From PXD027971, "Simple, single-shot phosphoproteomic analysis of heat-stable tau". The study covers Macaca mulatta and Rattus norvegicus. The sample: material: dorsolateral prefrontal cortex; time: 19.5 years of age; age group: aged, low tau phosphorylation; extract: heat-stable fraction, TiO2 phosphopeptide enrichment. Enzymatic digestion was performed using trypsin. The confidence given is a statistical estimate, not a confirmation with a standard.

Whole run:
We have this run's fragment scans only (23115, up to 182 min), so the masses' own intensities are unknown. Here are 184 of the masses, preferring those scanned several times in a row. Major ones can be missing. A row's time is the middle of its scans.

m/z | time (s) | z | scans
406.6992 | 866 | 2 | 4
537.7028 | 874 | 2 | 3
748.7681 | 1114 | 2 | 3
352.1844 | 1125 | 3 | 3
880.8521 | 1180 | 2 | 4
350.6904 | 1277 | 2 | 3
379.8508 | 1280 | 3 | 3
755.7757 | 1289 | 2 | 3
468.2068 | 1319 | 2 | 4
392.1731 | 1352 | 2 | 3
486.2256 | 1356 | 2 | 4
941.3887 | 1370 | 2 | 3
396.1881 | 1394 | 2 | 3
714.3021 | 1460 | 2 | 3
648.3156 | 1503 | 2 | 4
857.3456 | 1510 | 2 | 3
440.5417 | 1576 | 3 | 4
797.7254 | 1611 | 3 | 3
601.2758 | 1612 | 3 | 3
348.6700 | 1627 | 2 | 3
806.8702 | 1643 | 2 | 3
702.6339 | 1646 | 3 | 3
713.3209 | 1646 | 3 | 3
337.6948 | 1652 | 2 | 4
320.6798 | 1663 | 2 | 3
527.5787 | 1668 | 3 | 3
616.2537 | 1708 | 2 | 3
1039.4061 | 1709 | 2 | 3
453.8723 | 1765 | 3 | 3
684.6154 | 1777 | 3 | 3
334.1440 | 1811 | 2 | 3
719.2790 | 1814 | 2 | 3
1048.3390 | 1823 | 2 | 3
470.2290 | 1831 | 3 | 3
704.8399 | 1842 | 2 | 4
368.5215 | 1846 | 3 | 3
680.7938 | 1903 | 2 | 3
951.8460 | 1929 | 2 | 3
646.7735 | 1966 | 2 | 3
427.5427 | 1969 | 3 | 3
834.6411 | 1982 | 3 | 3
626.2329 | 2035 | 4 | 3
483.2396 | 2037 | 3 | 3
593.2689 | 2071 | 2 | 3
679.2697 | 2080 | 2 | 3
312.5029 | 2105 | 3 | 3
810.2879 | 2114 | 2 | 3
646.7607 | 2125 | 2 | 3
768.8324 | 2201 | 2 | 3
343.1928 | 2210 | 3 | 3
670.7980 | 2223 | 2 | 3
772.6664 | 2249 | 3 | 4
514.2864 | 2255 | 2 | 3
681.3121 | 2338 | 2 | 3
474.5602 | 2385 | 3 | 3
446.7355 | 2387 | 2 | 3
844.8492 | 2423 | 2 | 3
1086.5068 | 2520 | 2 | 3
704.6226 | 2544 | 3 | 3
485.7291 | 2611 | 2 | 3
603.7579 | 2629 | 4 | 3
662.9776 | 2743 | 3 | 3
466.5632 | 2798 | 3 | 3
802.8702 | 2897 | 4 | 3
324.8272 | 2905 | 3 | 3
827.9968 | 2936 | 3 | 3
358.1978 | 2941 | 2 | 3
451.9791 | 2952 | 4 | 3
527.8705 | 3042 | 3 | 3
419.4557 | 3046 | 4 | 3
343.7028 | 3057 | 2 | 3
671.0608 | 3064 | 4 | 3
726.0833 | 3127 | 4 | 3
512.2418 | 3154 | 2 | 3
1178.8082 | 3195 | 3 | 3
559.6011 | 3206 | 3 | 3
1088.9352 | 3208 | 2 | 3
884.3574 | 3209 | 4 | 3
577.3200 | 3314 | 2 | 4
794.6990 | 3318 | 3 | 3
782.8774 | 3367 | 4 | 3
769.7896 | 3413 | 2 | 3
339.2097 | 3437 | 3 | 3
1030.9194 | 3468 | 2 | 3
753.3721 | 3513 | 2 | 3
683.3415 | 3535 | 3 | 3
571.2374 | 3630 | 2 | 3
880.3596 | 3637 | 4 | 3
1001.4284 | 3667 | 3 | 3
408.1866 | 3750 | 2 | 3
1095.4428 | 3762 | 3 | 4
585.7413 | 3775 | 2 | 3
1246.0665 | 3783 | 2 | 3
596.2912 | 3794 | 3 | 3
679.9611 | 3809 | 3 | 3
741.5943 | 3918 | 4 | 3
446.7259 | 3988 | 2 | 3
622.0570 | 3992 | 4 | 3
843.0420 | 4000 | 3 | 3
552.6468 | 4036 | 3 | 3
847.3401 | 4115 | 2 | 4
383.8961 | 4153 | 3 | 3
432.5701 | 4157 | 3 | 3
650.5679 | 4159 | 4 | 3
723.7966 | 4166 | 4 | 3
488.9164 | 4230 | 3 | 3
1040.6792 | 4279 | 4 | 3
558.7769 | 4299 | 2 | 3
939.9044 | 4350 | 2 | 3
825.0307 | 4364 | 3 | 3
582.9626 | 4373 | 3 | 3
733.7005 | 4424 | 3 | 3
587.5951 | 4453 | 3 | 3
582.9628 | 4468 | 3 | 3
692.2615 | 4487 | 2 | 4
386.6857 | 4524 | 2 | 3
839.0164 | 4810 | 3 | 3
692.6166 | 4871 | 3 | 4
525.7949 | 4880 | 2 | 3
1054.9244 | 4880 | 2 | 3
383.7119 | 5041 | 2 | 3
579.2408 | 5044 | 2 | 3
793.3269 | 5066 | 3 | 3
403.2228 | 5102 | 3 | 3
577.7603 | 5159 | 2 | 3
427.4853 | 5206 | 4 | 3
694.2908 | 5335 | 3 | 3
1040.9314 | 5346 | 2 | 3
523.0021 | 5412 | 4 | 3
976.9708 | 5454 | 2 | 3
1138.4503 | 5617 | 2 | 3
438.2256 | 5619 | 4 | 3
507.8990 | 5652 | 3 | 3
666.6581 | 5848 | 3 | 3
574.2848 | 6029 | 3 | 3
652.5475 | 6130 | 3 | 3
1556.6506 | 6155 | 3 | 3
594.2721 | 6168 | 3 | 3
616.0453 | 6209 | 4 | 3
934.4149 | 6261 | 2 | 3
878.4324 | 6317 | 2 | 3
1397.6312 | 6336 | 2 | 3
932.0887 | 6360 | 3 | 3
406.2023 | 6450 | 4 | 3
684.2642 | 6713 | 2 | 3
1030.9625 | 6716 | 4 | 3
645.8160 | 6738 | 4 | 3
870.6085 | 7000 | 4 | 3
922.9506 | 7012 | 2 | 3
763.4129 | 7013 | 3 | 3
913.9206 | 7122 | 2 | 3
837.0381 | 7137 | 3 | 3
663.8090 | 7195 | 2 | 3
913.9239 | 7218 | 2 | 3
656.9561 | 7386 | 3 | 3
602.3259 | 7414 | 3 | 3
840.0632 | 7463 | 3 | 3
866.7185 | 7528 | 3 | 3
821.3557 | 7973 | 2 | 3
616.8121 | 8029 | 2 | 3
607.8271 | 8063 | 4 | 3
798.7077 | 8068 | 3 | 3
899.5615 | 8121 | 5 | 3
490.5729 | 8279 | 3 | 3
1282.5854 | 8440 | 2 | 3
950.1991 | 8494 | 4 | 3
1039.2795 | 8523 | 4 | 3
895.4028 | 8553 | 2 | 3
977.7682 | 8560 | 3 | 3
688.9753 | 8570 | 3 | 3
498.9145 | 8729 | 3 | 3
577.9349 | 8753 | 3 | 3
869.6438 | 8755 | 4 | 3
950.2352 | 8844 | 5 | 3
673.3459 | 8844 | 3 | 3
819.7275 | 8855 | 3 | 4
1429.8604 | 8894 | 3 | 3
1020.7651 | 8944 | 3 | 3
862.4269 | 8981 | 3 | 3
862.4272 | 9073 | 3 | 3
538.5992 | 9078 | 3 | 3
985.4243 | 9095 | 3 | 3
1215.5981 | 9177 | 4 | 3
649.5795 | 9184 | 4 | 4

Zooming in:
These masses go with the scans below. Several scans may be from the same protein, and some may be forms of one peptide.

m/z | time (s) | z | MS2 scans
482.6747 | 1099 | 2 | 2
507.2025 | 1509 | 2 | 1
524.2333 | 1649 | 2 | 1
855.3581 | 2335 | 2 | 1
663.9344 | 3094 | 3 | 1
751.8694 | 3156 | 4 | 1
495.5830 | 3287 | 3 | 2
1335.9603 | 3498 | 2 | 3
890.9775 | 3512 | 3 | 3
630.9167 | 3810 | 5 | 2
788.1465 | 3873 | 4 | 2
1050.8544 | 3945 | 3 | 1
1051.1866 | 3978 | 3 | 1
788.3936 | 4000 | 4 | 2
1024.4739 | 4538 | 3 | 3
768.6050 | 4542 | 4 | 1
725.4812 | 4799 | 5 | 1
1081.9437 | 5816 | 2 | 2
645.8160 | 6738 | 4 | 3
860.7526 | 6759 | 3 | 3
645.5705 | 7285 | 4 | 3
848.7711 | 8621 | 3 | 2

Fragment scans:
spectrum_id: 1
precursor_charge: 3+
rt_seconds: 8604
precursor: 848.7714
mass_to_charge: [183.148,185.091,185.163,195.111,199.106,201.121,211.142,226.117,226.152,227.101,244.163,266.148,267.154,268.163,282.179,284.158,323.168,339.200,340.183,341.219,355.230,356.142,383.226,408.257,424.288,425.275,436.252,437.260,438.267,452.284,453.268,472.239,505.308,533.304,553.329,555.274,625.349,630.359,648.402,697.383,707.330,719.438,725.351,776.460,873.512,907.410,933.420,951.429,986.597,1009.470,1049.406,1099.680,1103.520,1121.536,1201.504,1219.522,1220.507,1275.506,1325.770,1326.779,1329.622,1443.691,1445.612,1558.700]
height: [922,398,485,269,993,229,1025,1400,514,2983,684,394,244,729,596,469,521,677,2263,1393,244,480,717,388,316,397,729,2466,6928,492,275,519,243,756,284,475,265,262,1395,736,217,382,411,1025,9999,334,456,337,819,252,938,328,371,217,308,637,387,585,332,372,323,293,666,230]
Peaks accounted for: 244.163 = y2 | 341.219 = y3 | 438.267 = y4 | 648.402 = y6 | 719.438 = y7 | 776.460 = y8 | 873.512 = y9 | 437.260 = y9(2+) | 986.597 = y10 | 1099.680 = y11 | 1325.770 = y13 | 268.163 = b3 | 452.284 = b5 | 553.329 = b6 | 1219.522 = b12 | 1445.612 = b14 | 1558.700 = b15 | 226.152 = y2-H2O | 1121.536 = b12-H3PO4 | 1201.504 = b12-H2O | 424.288 = a5 | 183.148 = int. IP-CO | 195.111 = int. PP | 199.106 = int. PE-CO | 211.142 = int. IP | 226.117 = int. PGA | 227.101 = int. PE | 282.179 = int. PLA | 323.168 = int. PGAP | 339.200 = int. LPGA | 340.183 = int. PEL | 356.142 = int. EPE | 383.226 = int. PLAT | 436.252 = int. PGAPL | 453.268 = int. PELL | 533.304 = int. PGAPLP | 555.274 = int. PLATGD | 1326.779 = y13+i
Sequence: GIPLATGDTS[+79.9663]PEPELLPGAPLPPPK [fairly confident, 85%]; GIPLATGDT[+79.9663]SPEPELLPGAPLPPPK [doubtful, 15%]
Localization is not certain.

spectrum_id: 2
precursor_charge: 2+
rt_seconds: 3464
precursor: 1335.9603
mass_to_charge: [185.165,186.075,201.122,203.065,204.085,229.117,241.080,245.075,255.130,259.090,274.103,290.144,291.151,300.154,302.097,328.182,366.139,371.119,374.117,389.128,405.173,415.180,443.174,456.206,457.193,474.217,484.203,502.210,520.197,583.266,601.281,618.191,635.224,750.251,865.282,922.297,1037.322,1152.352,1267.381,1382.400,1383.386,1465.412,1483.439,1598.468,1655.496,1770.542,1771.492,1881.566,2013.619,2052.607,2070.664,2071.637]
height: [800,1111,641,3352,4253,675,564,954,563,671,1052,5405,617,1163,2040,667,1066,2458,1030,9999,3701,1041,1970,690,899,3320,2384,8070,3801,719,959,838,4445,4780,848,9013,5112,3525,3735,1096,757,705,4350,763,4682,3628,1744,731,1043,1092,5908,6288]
Peaks accounted for: 290.144 = y2 | 405.173 = y3 | 520.197 = y4 | 635.224 = y5 | 750.251 = y6 | 865.282 = y7 | 922.297 = y8 | 1037.322 = y9 | 1152.352 = y10 | 1267.381 = y11 | 1382.400 = y12 | 1483.439 = y13 | 1598.468 = y14 | 1655.496 = y15 | 1770.542 = y16 | 2013.619 = y19 | 203.065 = b2 | 274.103 = b3 | 389.128 = b4 | 502.210 = b5 | 601.281 = b6 | 618.191 = y5-NH3 | 1881.566 = y17-H2O | 2052.607 = y20-H2O | 371.119 = b4-H2O | 484.203 = b5-H2O | 583.266 = b6-H2O | 474.217 = a5 | 201.122 = int. DL-CO | 229.117 = int. DL | 245.075 = int. ED | 300.154 = int. ADL | 302.097 = int. DAD | 415.180 = int. DADL
Sequence: SDADLVGGGEDGDTDDDDGDDDDDDR [confident, 99%]

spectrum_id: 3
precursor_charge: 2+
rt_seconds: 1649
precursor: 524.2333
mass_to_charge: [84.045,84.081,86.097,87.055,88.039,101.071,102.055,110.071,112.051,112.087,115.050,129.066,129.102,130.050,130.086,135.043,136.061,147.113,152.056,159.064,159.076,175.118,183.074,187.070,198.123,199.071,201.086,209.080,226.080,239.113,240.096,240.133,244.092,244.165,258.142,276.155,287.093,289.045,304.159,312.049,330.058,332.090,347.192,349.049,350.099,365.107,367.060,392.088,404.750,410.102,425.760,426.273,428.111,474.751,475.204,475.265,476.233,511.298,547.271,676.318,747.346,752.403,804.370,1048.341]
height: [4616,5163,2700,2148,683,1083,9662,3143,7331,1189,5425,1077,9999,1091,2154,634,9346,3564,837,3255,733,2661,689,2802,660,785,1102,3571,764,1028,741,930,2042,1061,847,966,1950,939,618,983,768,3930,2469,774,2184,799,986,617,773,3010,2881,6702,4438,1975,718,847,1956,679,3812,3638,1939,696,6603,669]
Peaks accounted for: 147.113 = y1 | 276.155 = y2 | 347.192 = y3 | 476.233 = y4 | 547.271 = y5 | 676.318 = y6 | 747.346 = y7 | 804.370 = y8 | 115.050 = b2 | 244.092 = b3 | 129.102 = y1-H2O | 130.086 = y1-NH3 | 258.142 = y2-H2O | 226.080 = b3-H2O | 87.055 = a2 | 84.045 = imm E-H2O | 84.081 = imm K-NH3 | 102.055 = imm E
Sequence: GGEGAEAEAEK [confident, 99%]

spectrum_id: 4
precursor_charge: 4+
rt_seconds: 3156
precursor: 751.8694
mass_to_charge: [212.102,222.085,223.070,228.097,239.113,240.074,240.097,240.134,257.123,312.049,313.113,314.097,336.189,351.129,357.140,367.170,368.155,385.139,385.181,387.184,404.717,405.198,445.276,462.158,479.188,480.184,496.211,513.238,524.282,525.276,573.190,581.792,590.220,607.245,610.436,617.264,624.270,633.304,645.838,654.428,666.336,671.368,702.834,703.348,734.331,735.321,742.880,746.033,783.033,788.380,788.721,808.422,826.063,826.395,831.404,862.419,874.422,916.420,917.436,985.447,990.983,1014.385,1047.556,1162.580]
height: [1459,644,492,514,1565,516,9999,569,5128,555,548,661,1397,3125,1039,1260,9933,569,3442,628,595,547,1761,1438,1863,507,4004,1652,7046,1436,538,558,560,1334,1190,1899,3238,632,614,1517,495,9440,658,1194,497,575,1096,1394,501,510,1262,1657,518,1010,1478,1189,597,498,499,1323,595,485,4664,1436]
Peaks accounted for: 445.276 = y4 | 671.368 = y6 | 336.189 = y6(2+) | 808.422 = y7 | 404.717 = y7(2+) | 1047.556 = y10 | 524.282 = y10(2+) | 1162.580 = y11 | 581.792 = y11(2+) | 645.838 = y12(2+) | 742.880 = y14(2+) | 666.336 = y18(3+) | 240.097 = b2 | 368.155 = b3 | 496.211 = b4 | 624.270 = b5 | 862.419 = y16-NH3(2+) | 222.085 = b2-H2O | 223.070 = b2-NH3 | 351.129 = b3-NH3 | 479.188 = b4-NH3 | 607.245 = b5-NH3 | 212.102 = a2 | 240.134 = int. PAA | 257.123 = int. QQ | 385.181 = int. QQQ | 513.238 = int. QQQQ
Sequence: [-17.0265]-QQQQQQQQQQQQGHKDPAAHPEGQLK [fairly confident, 90%]

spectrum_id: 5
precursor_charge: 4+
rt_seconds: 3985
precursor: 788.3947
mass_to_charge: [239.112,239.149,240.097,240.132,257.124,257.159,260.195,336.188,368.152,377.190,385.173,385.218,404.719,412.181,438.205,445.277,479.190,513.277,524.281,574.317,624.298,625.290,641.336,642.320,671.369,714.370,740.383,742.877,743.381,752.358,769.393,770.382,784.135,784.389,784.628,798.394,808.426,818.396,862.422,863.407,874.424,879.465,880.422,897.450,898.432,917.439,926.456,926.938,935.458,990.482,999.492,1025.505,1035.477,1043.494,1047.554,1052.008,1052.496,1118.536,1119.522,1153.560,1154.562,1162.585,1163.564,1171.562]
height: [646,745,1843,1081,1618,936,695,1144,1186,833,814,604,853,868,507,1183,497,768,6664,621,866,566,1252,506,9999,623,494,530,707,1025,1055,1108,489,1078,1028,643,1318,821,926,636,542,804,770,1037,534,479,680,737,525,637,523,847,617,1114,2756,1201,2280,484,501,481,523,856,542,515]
Peaks accounted for: 260.195 = y2 | 445.277 = y4 | 574.317 = y5 | 671.369 = y6 | 336.188 = y6(2+) | 808.426 = y7 | 404.719 = y7(2+) | 879.465 = y8 | 1047.554 = y10 | 524.281 = y10(2+) | 1162.585 = y11 | 714.370 = y13(2+) | 742.877 = y14(2+) | 257.159 = b2 | 385.218 = b3 | 513.277 = b4 | 641.336 = b5 | 769.393 = b6 | 897.450 = b7 | 1025.505 = b8 | 1153.560 = b9 | 1052.008 = b17(2+) | 1171.562 = b20(2+) | 798.394 = y15-NH3(2+) | 862.422 = y16-NH3(2+) | 926.456 = y17-NH3(2+) | 990.482 = y18-NH3(2+) | 1118.536 = y20-NH3(2+) | 239.149 = b2-H2O | 240.132 = b2-NH3 | 752.358 = b6-NH3 | 880.422 = b7-NH3 | 1043.494 = b17-NH3(2+) | 257.124 = int. QQ | 377.190 = int. PAAH | 412.181 = int. PEGQ | 438.205 = int. GHKD | 743.381 = y14(2+)+i | 1154.562 = b9+i
Sequence: KQQQQQQQQQQQQGHKDPAAHPEGQLK via the M+1 peak [doubtful, 25%]; KQQQQQQQQQQ[+0.9840]QQGHKDPAAHPEGQLK [doubtful, 20%]; KQQQQQQQQQQQQ[+0.9840]GHKDPAAHPEGQLK [doubtful, 20%]; KQQQQQQQQQQQ[+0.9840]QGHKDPAAHPEGQLK [doubtful, 20%]

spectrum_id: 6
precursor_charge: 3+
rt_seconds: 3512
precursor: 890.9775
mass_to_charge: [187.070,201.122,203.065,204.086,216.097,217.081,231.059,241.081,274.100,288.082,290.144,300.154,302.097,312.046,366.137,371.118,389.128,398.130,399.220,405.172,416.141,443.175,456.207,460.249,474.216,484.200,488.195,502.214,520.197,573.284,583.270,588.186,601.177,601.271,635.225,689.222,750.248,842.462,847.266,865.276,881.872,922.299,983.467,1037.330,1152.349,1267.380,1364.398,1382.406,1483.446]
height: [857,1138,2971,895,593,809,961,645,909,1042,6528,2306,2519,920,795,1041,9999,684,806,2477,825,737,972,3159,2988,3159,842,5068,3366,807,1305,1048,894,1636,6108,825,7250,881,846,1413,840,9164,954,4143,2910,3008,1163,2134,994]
The same neutral mass as scan 2, at another charge. The peaks in common include that scan's y6, y7, y8, y9, y10, y11, y12 and y13.
Peaks accounted for: 290.144 = y2 | 405.172 = y3 | 520.197 = y4 | 635.225 = y5 | 750.248 = y6 | 865.276 = y7 | 922.299 = y8 | 1037.330 = y9 | 1152.349 = y10 | 1267.380 = y11 | 1382.406 = y12 | 1483.446 = y13 | 203.065 = b2 | 274.100 = b3 | 389.128 = b4 | 502.214 = b5 | 601.271 = b6 | 847.266 = y7-H2O | 1364.398 = y12-H2O | 371.118 = b4-H2O | 484.200 = b5-H2O | 583.270 = b6-H2O | 474.216 = a5 | 573.284 = a6 | 187.070 = int. DA | 217.081 = int. DT | 231.059 = int. DD | 288.082 = int. DGD | 300.154 = int. ADL | 302.097 = int. DAD | 399.220 = int. ADLV
Sequence: SDADLVGGGEDGDTDDDDGDDDDDDR [confident, 99%]

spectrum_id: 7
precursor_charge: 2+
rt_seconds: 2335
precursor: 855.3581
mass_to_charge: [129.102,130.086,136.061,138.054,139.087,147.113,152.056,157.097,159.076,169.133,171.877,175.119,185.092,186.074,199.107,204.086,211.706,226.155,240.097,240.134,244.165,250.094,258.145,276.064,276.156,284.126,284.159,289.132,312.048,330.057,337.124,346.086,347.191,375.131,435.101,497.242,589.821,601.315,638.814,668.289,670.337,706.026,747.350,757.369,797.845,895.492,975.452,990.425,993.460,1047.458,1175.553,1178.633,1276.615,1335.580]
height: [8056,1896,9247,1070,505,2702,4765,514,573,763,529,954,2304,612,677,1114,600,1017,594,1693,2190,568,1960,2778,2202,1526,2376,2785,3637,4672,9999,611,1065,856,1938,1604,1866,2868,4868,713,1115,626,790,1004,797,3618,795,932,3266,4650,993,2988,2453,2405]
Compared with scan 3, this peptide measures about 662.25 Da heavier. Recurring here: scan 3's y1, y2, y3 and y7.
Peaks accounted for: 147.113 = y1 | 276.156 = y2 | 347.191 = y3 | 747.350 = y7 | 990.425 = y10 | 1047.458 = y11 | 1175.553 = y12 | 1335.580 = y13 | 668.289 = y13(2+) | 797.845 = y15(2+) | 276.064 = b2 | 375.131 = b3 | 129.102 = y1-H2O | 130.086 = y1-NH3 | 258.145 = y2-H2O
Sequence: DC[+57.0215]VC[+57.0215]KGGEGAEAEAEK [confident, 99%]

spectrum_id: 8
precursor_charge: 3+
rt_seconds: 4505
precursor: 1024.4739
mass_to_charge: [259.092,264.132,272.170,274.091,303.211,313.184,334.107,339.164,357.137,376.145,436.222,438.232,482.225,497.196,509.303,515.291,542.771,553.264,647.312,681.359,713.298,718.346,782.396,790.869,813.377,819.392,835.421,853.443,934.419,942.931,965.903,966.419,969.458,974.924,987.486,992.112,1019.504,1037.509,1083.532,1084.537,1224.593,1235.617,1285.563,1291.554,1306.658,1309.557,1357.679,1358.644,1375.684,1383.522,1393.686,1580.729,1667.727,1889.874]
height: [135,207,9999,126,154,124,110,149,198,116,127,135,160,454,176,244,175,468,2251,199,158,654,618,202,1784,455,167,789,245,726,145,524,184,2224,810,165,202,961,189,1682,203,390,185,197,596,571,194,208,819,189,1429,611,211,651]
Peaks accounted for: 272.170 = y2 | 647.312 = y5 | 718.346 = y6 | 819.392 = y7 | 987.486 = y9 | 1084.537 = y10 | 542.771 = y10(2+) | 782.396 = b8 | 853.443 = b9 | 1037.509 = b11 | 1235.617 = b13 | 1306.658 = b14 | 1393.686 = b15 | 969.458 = y9-H2O | 1224.593 = y12-H3PO4 | 1580.729 = y16-H3PO4 | 790.869 = y16-H3PO4(2+) | 1285.563 = y26-NH3(2+) | 835.421 = b9-H2O | 1019.504 = b11-H2O | 1375.684 = b15-H2O | 1889.874 = b21-H3PO4 | 313.184 = int. KPS | 357.137 = int. PSGD | 376.145 = int. PYD | 438.232 = int. PPATA
Sequence: ATKPSPAEAPSPTASPSGDAS[+79.9663]PPATAPYDPR [fairly confident, 85%]

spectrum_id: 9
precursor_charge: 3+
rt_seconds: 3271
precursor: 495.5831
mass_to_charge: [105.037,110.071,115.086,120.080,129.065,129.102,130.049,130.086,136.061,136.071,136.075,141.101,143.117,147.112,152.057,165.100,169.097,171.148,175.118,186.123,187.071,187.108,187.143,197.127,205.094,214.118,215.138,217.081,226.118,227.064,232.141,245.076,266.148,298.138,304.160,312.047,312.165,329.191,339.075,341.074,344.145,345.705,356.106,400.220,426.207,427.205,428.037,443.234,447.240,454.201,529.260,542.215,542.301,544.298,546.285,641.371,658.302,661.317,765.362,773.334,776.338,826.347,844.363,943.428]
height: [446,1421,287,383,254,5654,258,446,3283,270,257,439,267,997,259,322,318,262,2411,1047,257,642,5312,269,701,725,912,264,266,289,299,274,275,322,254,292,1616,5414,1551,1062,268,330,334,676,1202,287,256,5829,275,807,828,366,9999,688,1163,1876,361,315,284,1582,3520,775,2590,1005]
Peaks accounted for: 175.118 = y1 | 232.141 = y2 | 329.191 = y3 | 165.100 = y3(2+) | 443.234 = y4 | 542.301 = y5 | 641.371 = y6 | 186.123 = b2 | 400.220 = b4 | 529.260 = b5 | 658.302 = b6 | 773.334 = b7 | 844.363 = b8 | 943.428 = b9 | 312.165 = y3-NH3 | 426.207 = y4-NH3 | 169.097 = b2-NH3 | 826.347 = b8-H2O | 187.071 = int. DA | 214.118 = int. VN | 217.081 = int. ED-CO | 227.064 = int. ED-H2O | 245.076 = int. ED | 344.145 = int. DVE
Sequence: GKDVEEDAVVNPGR [confident, 99%]

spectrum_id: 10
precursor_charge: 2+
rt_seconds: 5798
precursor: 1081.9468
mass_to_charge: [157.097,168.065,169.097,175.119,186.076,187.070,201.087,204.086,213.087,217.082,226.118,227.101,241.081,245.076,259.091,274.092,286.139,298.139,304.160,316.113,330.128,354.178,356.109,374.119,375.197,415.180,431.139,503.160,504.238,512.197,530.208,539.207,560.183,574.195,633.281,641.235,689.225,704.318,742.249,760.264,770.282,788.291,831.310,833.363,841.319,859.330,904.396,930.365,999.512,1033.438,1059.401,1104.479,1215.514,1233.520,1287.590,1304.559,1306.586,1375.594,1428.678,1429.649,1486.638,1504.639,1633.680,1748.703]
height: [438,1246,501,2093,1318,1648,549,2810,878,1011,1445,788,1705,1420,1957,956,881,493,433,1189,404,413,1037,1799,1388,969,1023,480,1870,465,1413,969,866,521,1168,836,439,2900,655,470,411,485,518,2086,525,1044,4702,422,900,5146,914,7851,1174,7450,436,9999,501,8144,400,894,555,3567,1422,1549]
Peaks accounted for: 175.119 = y1 | 304.160 = y2 | 375.197 = y3 | 504.238 = y4 | 633.281 = y5 | 704.318 = y6 | 833.363 = y7 | 904.396 = y8 | 1033.438 = y9 | 1104.479 = y10 | 1233.520 = y11 | 1304.559 = y12 | 1375.594 = y13 | 1504.639 = y14 | 1633.680 = y15 | 1748.703 = y16 | 157.097 = b2 | 286.139 = b3 | 415.180 = b4 | 530.208 = b5 | 788.291 = b7 | 859.330 = b8 | 930.365 = b9 | 1059.401 = b10 | 1215.514 = y11-H2O | 1486.638 = y14-H2O | 512.197 = b5-H2O | 641.235 = b6-H2O | 770.282 = b7-H2O | 841.319 = b8-H2O | 187.070 = int. GE | 201.087 = int. EA | 217.082 = int. ED-CO | 241.081 = int. EE-H2O | 245.076 = int. ED | 259.091 = int. EE | 316.113 = int. GEE | 330.128 = int. EEA | 356.109 = int. EED-H2O | 374.119 = int. EED | 431.139 = int. GEED | 503.160 = int. EEDE
Sequence: VGEEDEEAAEAEAEAEEAER [confident, 99%]

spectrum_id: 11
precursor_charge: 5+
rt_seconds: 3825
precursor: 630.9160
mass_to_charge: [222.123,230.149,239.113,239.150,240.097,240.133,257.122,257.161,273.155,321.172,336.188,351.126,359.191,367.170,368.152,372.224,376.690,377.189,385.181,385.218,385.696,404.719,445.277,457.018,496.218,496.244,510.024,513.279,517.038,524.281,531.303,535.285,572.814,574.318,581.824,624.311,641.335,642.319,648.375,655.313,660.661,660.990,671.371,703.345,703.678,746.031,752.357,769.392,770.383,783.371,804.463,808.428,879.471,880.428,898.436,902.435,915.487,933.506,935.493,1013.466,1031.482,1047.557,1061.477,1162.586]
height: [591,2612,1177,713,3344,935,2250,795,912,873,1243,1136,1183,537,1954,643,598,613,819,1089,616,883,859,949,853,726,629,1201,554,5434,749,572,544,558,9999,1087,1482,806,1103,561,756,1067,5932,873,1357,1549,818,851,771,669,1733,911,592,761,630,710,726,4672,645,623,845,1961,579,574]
Peaks accounted for: 445.277 = y4 | 574.318 = y5 | 671.371 = y6 | 336.188 = y6(2+) | 808.428 = y7 | 404.719 = y7(2+) | 879.471 = y8 | 1047.557 = y10 | 524.281 = y10(2+) | 1162.586 = y11 | 257.161 = b2 | 385.218 = b3 | 513.279 = b4 | 641.335 = b5 | 321.172 = b5(2+) | 769.392 = b6 | 902.435 = b23(3+) | 239.150 = b2-H2O | 240.133 = b2-NH3 | 624.311 = b5-NH3 | 376.690 = b6-NH3(2+) | 880.428 = b7-NH3 | 377.189 = int. PAAH | 385.181 = int. QQQ
Sequence: KQQQQQQQQQQQQGHKDPAAHPEGQLK via the M+1 peak [doubtful, 30%]; KQQQQQQ[+0.9840]QQQQQQGHKDPAAHPEGQLK [doubtful, 25%]; KQQQQQ[+0.9840]QQQQQQQGHKDPAAHPEGQLK [doubtful, 10%]

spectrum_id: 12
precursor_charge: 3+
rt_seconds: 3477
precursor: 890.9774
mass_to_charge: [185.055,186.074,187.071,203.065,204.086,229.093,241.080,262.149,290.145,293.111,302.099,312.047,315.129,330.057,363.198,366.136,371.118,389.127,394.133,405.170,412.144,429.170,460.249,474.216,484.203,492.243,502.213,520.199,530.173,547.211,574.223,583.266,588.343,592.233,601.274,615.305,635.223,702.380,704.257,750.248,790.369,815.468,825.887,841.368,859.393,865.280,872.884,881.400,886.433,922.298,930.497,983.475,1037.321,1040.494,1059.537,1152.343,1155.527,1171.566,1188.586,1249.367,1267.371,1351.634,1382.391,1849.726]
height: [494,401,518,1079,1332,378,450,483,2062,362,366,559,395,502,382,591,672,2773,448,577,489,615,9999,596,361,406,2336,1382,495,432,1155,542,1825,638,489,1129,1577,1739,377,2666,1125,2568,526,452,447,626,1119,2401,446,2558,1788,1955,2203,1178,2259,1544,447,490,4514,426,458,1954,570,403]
Same precursor as scan 6. Recurring here: that scan's y5, y6, y7, y8, y9, y10, y11 and y12.
Peaks accounted for: 290.145 = y2 | 405.170 = y3 | 520.199 = y4 | 635.223 = y5 | 750.248 = y6 | 865.280 = y7 | 922.298 = y8 | 1037.321 = y9 | 1152.343 = y10 | 1267.371 = y11 | 1382.391 = y12 | 203.065 = b2 | 389.127 = b4 | 502.213 = b5 | 601.274 = b6 | 1249.367 = y11-H2O | 185.055 = b2-H2O | 371.118 = b4-H2O | 484.203 = b5-H2O | 583.266 = b6-H2O | 474.216 = a5
Sequence: SDADLVGGGEDGDTDDDDGDDDDDDR [confident, 99%]

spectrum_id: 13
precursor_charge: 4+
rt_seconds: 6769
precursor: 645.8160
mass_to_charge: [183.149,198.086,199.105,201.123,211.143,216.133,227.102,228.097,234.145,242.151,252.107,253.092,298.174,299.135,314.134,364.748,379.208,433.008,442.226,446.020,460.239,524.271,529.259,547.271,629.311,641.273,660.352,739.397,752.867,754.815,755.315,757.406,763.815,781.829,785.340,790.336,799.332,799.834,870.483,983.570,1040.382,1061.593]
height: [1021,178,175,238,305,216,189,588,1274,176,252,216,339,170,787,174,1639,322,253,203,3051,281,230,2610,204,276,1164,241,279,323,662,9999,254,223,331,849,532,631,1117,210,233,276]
Peaks accounted for: 234.145 = y2 | 460.239 = y4 | 547.271 = y5 | 660.352 = y6 | 757.406 = y7 | 379.208 = y7(2+) | 870.483 = y8 | 983.570 = y9 | 253.092 = b2 | 228.097 = b6(3+) | 1040.382 = b9 | 641.273 = b11(2+) | 763.815 = b14(2+) | 799.332 = b15(2+) | 216.133 = y2-H2O | 442.226 = y4-H2O | 529.259 = y5-H2O | 739.397 = y7-H2O | 754.815 = b14-H2O(2+) | 755.315 = b14-NH3(2+) | 790.336 = b15-H2O(2+) | 183.149 = int. LP-CO | 199.105 = int. PE-CO | 201.123 = int. LS | 211.143 = int. LP | 227.102 = int. PE | 242.151 = int. IQ | 298.174 = int. PLS | 314.134 = int. SPE | 524.271 = int. PLSPE | 799.834 = b15(2+)+i
Sequence: HN[+0.9840]DGKEENDIQTGSALLPLSPESK [tentative, 45%]; HNDGKEEN[+0.9840]DIQTGSALLPLSPESK [tentative, 40%]
Localization is not certain.

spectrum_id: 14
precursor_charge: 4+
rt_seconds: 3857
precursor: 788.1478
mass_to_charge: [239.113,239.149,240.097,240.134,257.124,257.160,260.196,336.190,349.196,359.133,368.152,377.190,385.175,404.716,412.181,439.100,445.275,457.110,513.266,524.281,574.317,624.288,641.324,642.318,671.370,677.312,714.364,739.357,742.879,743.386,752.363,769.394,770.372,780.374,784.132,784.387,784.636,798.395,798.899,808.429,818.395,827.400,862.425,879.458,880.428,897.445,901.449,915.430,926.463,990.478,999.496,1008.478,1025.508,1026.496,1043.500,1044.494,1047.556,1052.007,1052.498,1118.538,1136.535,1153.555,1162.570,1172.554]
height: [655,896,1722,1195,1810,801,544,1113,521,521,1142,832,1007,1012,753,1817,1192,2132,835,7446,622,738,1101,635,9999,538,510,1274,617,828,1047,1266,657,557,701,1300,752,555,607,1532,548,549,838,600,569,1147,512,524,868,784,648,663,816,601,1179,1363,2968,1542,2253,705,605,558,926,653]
Relative to scan 4, this peptide measures about 145.11 Da heavier. Recurring here: that scan's y6, y6(2+), y7, y7(2+), y10, y10(2+), y11 and y14(2+). Shifted by that mass: that scan's b4 to 641.324 (b5 here), b5 to 769.394 (b6 here).
Peaks accounted for: 260.196 = y2 | 445.275 = y4 | 574.317 = y5 | 671.370 = y6 | 336.190 = y6(2+) | 808.429 = y7 | 404.716 = y7(2+) | 879.458 = y8 | 1047.556 = y10 | 524.281 = y10(2+) | 1162.570 = y11 | 714.364 = y13(2+) | 742.879 = y14(2+) | 257.160 = b2 | 641.324 = b5 | 769.394 = b6 | 897.445 = b7 | 1025.508 = b8 | 513.266 = b8(2+) | 1153.555 = b9 | 1052.007 = b17(2+) | 862.425 = y8-NH3 | 798.395 = y15-NH3(2+) | 926.463 = y17-NH3(2+) | 990.478 = y18-NH3(2+) | 1118.538 = y20-NH3(2+) | 239.149 = b2-H2O | 240.134 = b2-NH3 | 752.363 = b6-NH3 | 880.428 = b7-NH3 | 1008.478 = b8-NH3 | 1136.535 = b9-NH3 | 1043.500 = b17-NH3(2+) | 257.124 = int. QQ | 377.190 = int. PAAH | 412.181 = int. PEGQ | 743.386 = y14(2+)+i | 798.899 = y15-NH3(2+)+i
Sequence: KQQQQQQQQQQQQGHKDPAAHPEGQLK [confident, 99%]

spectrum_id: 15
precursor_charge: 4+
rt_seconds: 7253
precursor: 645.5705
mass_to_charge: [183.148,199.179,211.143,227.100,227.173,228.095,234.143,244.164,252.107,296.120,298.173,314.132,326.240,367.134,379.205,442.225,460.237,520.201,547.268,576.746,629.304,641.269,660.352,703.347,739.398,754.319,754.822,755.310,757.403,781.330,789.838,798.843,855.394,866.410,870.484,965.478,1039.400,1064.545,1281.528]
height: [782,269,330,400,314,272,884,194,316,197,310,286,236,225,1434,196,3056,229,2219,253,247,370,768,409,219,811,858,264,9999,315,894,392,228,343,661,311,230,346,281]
Peaks accounted for: 234.143 = y2 | 460.237 = y4 | 547.268 = y5 | 660.352 = y6 | 757.403 = y7 | 379.205 = y7(2+) | 870.484 = y8 | 252.107 = b2 | 367.134 = b3 | 1039.400 = b9 | 520.201 = b9(2+) | 576.746 = b10(2+) | 798.843 = b15(2+) | 442.225 = y4-H2O | 739.398 = y7-H2O | 754.319 = b14-H2O(2+) | 789.838 = b15-H2O(2+) | 183.148 = int. LP-CO | 199.179 = int. LL-CO | 211.143 = int. LP | 227.100 = int. PE | 227.173 = int. LL | 296.120 = int. SPE-H2O | 298.173 = int. PLS | 314.132 = int. SPE | 754.822 = b14-H2O(2+)+i
Sequence: HNDGKEENDIQTGSALLPLSPESK [fairly confident, 90%]

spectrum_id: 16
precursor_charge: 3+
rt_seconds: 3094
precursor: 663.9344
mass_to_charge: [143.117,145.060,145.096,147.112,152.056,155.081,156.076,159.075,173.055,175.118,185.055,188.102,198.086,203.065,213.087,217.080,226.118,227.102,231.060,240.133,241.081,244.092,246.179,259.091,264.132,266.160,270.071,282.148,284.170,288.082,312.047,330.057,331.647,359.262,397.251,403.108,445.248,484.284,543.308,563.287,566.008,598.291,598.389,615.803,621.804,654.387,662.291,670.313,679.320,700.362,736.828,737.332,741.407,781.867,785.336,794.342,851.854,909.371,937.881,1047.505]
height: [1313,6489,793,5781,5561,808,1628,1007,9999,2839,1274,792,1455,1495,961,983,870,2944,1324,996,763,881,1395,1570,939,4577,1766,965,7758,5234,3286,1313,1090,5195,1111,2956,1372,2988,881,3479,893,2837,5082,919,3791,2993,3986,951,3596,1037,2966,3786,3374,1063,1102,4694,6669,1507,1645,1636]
Peaks accounted for: 147.112 = y1 | 284.170 = y2 | 397.251 = y3 | 484.284 = y4 | 654.387 = y6 | 621.804 = y11(2+) | 679.320 = y12(2+) | 736.828 = y13(2+) | 794.342 = y14(2+) | 851.854 = y15(2+) | 909.371 = y16(2+) | 937.881 = y17(2+) | 173.055 = b2 | 288.082 = b3 | 403.108 = b4 | 266.160 = y2-H2O | 670.313 = y12-H2O(2+) | 785.336 = y14-H2O(2+) | 270.071 = b3-H2O | 145.060 = a2 | 185.055 = int. DS-H2O | 203.065 = int. DS | 231.060 = int. DD | 737.332 = y13(2+)+i
Sequence: DGDDDDDDRDSDGLSIHK [confident, 99%]

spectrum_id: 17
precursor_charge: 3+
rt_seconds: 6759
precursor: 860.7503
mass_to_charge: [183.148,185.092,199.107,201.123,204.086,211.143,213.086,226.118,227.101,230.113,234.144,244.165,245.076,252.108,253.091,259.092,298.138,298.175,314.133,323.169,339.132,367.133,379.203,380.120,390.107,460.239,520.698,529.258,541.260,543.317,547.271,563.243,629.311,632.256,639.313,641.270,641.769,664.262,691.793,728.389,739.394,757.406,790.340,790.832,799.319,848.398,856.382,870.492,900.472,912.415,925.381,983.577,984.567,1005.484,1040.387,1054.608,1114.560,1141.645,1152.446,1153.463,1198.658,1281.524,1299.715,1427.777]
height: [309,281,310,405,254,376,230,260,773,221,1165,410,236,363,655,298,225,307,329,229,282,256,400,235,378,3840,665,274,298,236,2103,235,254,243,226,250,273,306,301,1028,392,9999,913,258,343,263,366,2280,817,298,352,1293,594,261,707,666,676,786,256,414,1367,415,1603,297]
Peaks accounted for: 234.144 = y2 | 460.239 = y4 | 547.271 = y5 | 757.406 = y7 | 379.203 = y7(2+) | 870.492 = y8 | 983.577 = y9 | 1054.608 = y10 | 1141.645 = y11 | 1198.658 = y12 | 1299.715 = y13 | 1427.777 = y14 | 253.091 = b2 | 1040.387 = b9 | 520.698 = b9(2+) | 1153.463 = b10 | 1281.524 = b11 | 641.270 = b11(2+) | 691.793 = b12(2+) | 912.415 = b17(2+) | 529.258 = y5-H2O | 739.394 = y7-H2O | 664.262 = b6-H2O | 632.256 = b11-H2O(2+) | 790.340 = b15-H2O(2+) | 790.832 = b15-NH3(2+) | 183.148 = int. LP-CO | 185.092 = int. SP | 199.107 = int. PE-CO | 201.123 = int. LS | 211.143 = int. LP | 227.101 = int. PE | 230.113 = int. QT | 259.092 = int. EE | 298.175 = int. PLS | 314.133 = int. SPE | 641.769 = b11(2+)+i
Sequence: HN[+0.9840]DGKEENDIQTGSALLPLSPESK [tentative, 40%]; HNDGKEEN[+0.9840]DIQTGSALLPLSPESK [doubtful, 30%]
Localization is not certain.

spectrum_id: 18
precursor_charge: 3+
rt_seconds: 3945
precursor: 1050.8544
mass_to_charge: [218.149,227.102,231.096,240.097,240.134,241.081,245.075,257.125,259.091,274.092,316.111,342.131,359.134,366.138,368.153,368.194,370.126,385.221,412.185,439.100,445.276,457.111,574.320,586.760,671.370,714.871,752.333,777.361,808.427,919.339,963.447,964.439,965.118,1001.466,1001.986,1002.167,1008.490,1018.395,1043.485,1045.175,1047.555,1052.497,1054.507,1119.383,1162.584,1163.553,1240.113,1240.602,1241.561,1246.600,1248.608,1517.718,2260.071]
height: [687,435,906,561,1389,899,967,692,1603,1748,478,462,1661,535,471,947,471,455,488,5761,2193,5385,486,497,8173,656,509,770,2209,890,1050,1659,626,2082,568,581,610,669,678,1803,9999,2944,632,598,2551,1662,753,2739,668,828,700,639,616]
Peaks accounted for: 445.276 = y4 | 574.320 = y5 | 671.370 = y6 | 808.427 = y7 | 1047.555 = y10 | 1162.584 = y11 | 385.221 = b3 | 1052.497 = b17(2+) | 1054.507 = y19-H2O(2+) | 1246.600 = y22-H2O(2+) | 240.134 = b2-NH3 | 368.194 = b3-NH3 | 1008.490 = b8-NH3 | 1043.485 = b17-H2O(2+) | 1163.553 = b20-NH3(2+) | 1045.175 = p-NH3(3+) | 227.102 = int. PE | 257.125 = int. QQ | 412.185 = int. PEGQ
Sequence: KQQQQQQQQQ[+0.9840]QQQGHKDPAAHPEGQLK [doubtful, 10%]; KQQQQQQQQQQ[+0.9840]QQGHKDPAAHPEGQLK [doubtful, 10%]; KQQQQQQQQQQQ[+0.9840]QGHKDPAAHPEGQLK [doubtful, 10%]; KQQQQQQQQQQQQ[+0.9840]GHKDPAAHPEGQLK [doubtful, 10%]

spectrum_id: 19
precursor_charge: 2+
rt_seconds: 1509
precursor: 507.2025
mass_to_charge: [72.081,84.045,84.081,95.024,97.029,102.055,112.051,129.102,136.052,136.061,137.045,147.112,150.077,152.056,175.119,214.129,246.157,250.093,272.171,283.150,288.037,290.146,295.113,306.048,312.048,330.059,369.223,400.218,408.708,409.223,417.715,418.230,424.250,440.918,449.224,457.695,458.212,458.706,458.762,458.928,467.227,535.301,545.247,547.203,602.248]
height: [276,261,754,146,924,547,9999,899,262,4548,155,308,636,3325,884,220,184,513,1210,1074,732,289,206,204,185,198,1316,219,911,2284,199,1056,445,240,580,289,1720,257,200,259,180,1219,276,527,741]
Peaks accounted for: 175.119 = y1 | 272.171 = y2 | 369.223 = y3 | 214.129 = b2 | 535.301 = y5-H3PO4 | 283.150 = b3-H3PO4 | 547.203 = b5-H3PO4 | 458.212 = p-H3PO4(2+)
Sequence: RGS[+79.9663]PS[+79.9663]PPR [confident, 99%]

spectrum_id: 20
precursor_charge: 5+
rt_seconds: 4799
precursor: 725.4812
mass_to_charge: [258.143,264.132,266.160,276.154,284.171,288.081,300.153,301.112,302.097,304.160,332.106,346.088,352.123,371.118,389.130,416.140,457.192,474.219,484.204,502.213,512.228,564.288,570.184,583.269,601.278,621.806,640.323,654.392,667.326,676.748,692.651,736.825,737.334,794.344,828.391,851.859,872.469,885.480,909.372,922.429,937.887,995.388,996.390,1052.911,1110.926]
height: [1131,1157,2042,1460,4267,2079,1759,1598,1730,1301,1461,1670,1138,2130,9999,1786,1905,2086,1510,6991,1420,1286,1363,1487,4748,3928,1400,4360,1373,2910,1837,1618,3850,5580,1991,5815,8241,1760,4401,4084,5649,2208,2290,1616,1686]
Compared with scan 6, the neutral mass is about 952.46 Da heavier. Recurring here: scan 6's b4, b5 and b6.
Peaks accounted for: 284.171 = y2 | 654.392 = y6 | 564.288 = y10(2+) | 621.806 = y11(2+) | 736.825 = y13(2+) | 794.344 = y14(2+) | 851.859 = y15(2+) | 909.372 = y16(2+) | 937.887 = y17(2+) | 995.388 = y18(2+) | 1052.911 = y19(2+) | 389.130 = b4 | 502.213 = b5 | 601.278 = b6 | 266.160 = y2-H2O | 371.118 = b4-H2O | 484.204 = b5-H2O | 583.269 = b6-H2O | 474.219 = a5 | 258.143 = int. GLS | 288.081 = int. DGD | 300.153 = int. ADL | 301.112 = int. GGGE | 302.097 = int. DAD | 332.106 = int. DTD | 346.088 = int. DDD
Sequence: SDADLVGGGEDGDTDDDDGDDDDDDRDSDGLSIHK [fairly confident, 90%]

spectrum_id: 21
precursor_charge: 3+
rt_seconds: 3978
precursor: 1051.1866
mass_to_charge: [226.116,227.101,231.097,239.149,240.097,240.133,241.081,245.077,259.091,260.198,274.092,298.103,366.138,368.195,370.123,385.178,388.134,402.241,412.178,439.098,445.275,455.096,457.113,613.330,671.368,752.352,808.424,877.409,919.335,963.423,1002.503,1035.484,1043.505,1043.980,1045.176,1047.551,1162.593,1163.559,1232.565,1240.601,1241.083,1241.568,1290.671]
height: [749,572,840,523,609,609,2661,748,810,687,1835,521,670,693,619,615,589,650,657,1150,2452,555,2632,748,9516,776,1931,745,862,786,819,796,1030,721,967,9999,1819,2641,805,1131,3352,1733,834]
Peaks accounted for: 260.198 = y2 | 445.275 = y4 | 671.368 = y6 | 808.424 = y7 | 1047.551 = y10 | 1162.593 = y11 | 1290.671 = y12 | 239.149 = b2-H2O | 240.133 = b2-NH3 | 368.195 = b3-NH3 | 227.101 = int. PE | 385.178 = int. QQQ | 412.178 = int. PEGQ
Sequence: KQQQQQQQQQQQQGHKDPAAHPEGQLK via the M+2 peak [doubtful, 25%]; KQQQQQQQQQ[+0.9840]QQQGHKDPAAHPEGQLK via the M+1 peak [doubtful, 5%]; KQQQQQQQQQQ[+0.9840]QQGHKDPAAHPEGQLK via the M+1 peak [doubtful, 5%]; KQQQQQQQ[+0.9840]QQQQQGHKDPAAHPEGQLK via the M+1 peak [doubtful, 5%]
The 1 Da shift has two readings: isotope or deamidation.

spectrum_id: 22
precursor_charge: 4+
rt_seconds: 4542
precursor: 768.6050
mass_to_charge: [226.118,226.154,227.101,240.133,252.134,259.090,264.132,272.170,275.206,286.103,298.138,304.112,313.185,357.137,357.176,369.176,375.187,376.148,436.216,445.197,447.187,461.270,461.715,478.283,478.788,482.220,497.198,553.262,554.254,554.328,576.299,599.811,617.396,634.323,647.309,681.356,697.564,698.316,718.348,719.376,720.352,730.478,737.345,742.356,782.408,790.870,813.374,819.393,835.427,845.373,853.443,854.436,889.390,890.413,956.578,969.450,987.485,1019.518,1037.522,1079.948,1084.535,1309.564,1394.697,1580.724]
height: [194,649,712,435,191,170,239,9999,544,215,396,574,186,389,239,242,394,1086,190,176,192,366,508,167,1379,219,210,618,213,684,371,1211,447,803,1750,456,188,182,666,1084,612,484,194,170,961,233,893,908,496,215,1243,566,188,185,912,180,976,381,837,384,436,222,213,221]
The same neutral mass as scan 8, in a different charge state. The peaks in common include that scan's b9, b11, y2, y5, y6, y7, y9 and y10.
Peaks accounted for: 272.170 = y2 | 647.309 = y5 | 718.348 = y6 | 819.393 = y7 | 987.485 = y9 | 1084.535 = y10 | 782.408 = b8 | 853.443 = b9 | 1037.522 = b11 | 1580.724 = y16-H3PO4 | 790.870 = y16-H3PO4(2+) | 835.427 = b9-H2O | 1019.518 = b11-H2O | 226.154 = int. KP | 298.138 = int. PAE | 313.185 = int. KPS | 357.137 = int. PSGD | 357.176 = int. SPTA | 369.176 = int. PAEA | 376.148 = int. PYD | 447.187 = int. APYD | 482.220 = int. PSPAE | 553.262 = int. PSPAEA
Sequence: ATKPSPAEAPSPTASPSGDAS[+79.9663]PPATAPYDPR [leaning, 70%]; ATKPSPAEAPSPTAS[+79.9663]PSGDASPPATAPYDPR [doubtful, 10%]; ATKPSPAEAPSPTASPS[+79.9663]GDASPPATAPYDPR [doubtful, 5%]
Localization is not certain.

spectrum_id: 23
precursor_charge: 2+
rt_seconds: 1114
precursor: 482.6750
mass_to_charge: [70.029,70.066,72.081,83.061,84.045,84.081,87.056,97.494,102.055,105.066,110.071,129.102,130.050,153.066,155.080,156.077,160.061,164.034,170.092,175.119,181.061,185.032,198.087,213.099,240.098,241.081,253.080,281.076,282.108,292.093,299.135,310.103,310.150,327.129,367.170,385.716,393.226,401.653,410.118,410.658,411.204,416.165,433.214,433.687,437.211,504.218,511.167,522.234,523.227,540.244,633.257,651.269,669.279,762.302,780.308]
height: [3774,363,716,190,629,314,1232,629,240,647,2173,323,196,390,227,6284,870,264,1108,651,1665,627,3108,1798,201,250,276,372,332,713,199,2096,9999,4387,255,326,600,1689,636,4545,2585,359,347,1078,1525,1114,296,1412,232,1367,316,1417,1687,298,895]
Peaks accounted for: 156.077 = y1 | 213.099 = y2 | 310.150 = y3 | 411.204 = y4 | 540.244 = y5 | 669.279 = y6 | 522.234 = y5-H2O | 651.269 = y6-H2O | 780.308 = y7-NH3 | 198.087 = b2-H3PO4 | 327.129 = b3-H3PO4 | 433.687 = p-H3PO4(2+) | 155.080 = int. PG | 70.066 = imm P | 84.045 = imm E-H2O | 102.055 = imm E | 110.071 = imm H
Sequence: S[+79.9663]QEETPGH [confident, 99%]

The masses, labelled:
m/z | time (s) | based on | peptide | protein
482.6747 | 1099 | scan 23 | S[+79.9663]QEETPGH | VGF
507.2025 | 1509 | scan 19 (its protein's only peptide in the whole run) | RGS[+79.9663]PS[+79.9663]PPR | ZNF318 (rests on one peptide)
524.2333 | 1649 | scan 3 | GGEGAEAEAEK | MT3
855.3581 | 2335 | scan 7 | DC[+57.0215]VC[+57.0215]KGGEGAEAEAEK | MT3
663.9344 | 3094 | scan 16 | DGDDDDDDRDSDGLSIHK | PTPRZ1
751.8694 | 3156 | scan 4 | [-17.0265]-QQQQQQQQQQQQGHKDPAAHPEGQLK | NUCB1
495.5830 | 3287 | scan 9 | GKDVEEDAVVNPGR | PTPRZ1
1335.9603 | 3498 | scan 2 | SDADLVGGGEDGDTDDDDGDDDDDDR | PTPRZ1
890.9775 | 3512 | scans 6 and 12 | SDADLVGGGEDGDTDDDDGDDDDDDR | PTPRZ1
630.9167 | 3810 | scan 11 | KQQQQQQQQQQQQGHKDPAAHPEGQLK via the M+1 peak (only a guess) | NUCB1, if the peptide is right
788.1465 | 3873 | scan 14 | KQQQQQQQQQQQQGHKDPAAHPEGQLK | NUCB1
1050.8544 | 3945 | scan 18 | KQQQQQQQQQ[+0.9840]QQQGHKDPAAHPEGQLK (only a guess) | NUCB1, if the peptide is right
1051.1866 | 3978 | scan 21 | KQQQQQQQQQQQQGHKDPAAHPEGQLK via the M+2 peak (only a guess) | NUCB1, if the peptide is right
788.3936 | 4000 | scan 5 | KQQQQQQQQQQQQGHKDPAAHPEGQLK via the M+1 peak (modification uncertain) | NUCB1
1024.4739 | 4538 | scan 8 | ATKPSPAEAPSPTASPSGDAS[+79.9663]PPATAPYDPR | ZC3H4
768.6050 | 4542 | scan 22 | ATKPSPAEAPSPTASPSGDAS[+79.9663]PPATAPYDPR (site uncertain) | ZC3H4
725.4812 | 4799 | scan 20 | SDADLVGGGEDGDTDDDDGDDDDDDRDSDGLSIHK | PTPRZ1
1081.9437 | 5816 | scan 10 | VGEEDEEAAEAEAEAEEAER | VGF
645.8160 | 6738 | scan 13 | HN[+0.9840]DGKEENDIQTGSALLPLSPESK (site uncertain) | PTPRZ1
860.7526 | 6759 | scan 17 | HN[+0.9840]DGKEENDIQTGSALLPLSPESK (only a guess) | PTPRZ1, if the peptide is right
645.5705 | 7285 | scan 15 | HNDGKEENDIQTGSALLPLSPESK | PTPRZ1
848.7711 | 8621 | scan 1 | GIPLATGDTS[+79.9663]PEPELLPGAPLPPPK (site uncertain) | EIF3G

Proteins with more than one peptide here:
- Scans 2, 6, 9, 12, 13, 15, 16 and 20: 5 peptides of Receptor-type tyrosine-protein phosphatase zeta (PTPRZ1, F7DJJ9). These scans cover residues 434-447, 1411-1445 and 1519-1542 of its 2319 residues. Scan 17 may belong here too.
- Scans 3 and 7: 2 peptides of Metallothionein (MT3, F7C8V1). These scans cover residues 48-63 of its 68 residues.
- Scans 4, 5 and 14: 2 peptides of Nucleobindin-1 (NUCB1, F6ZVE3). These scans cover residues 400-426 of its 466 residues. Scans 11, 18 and 21 may belong here too.
- Scans 10 and 23: 2 peptides of VGF nerve growth factor inducible (VGF, F6QHR1). These scans cover residues 378-397 and 420-427 of its 615 residues.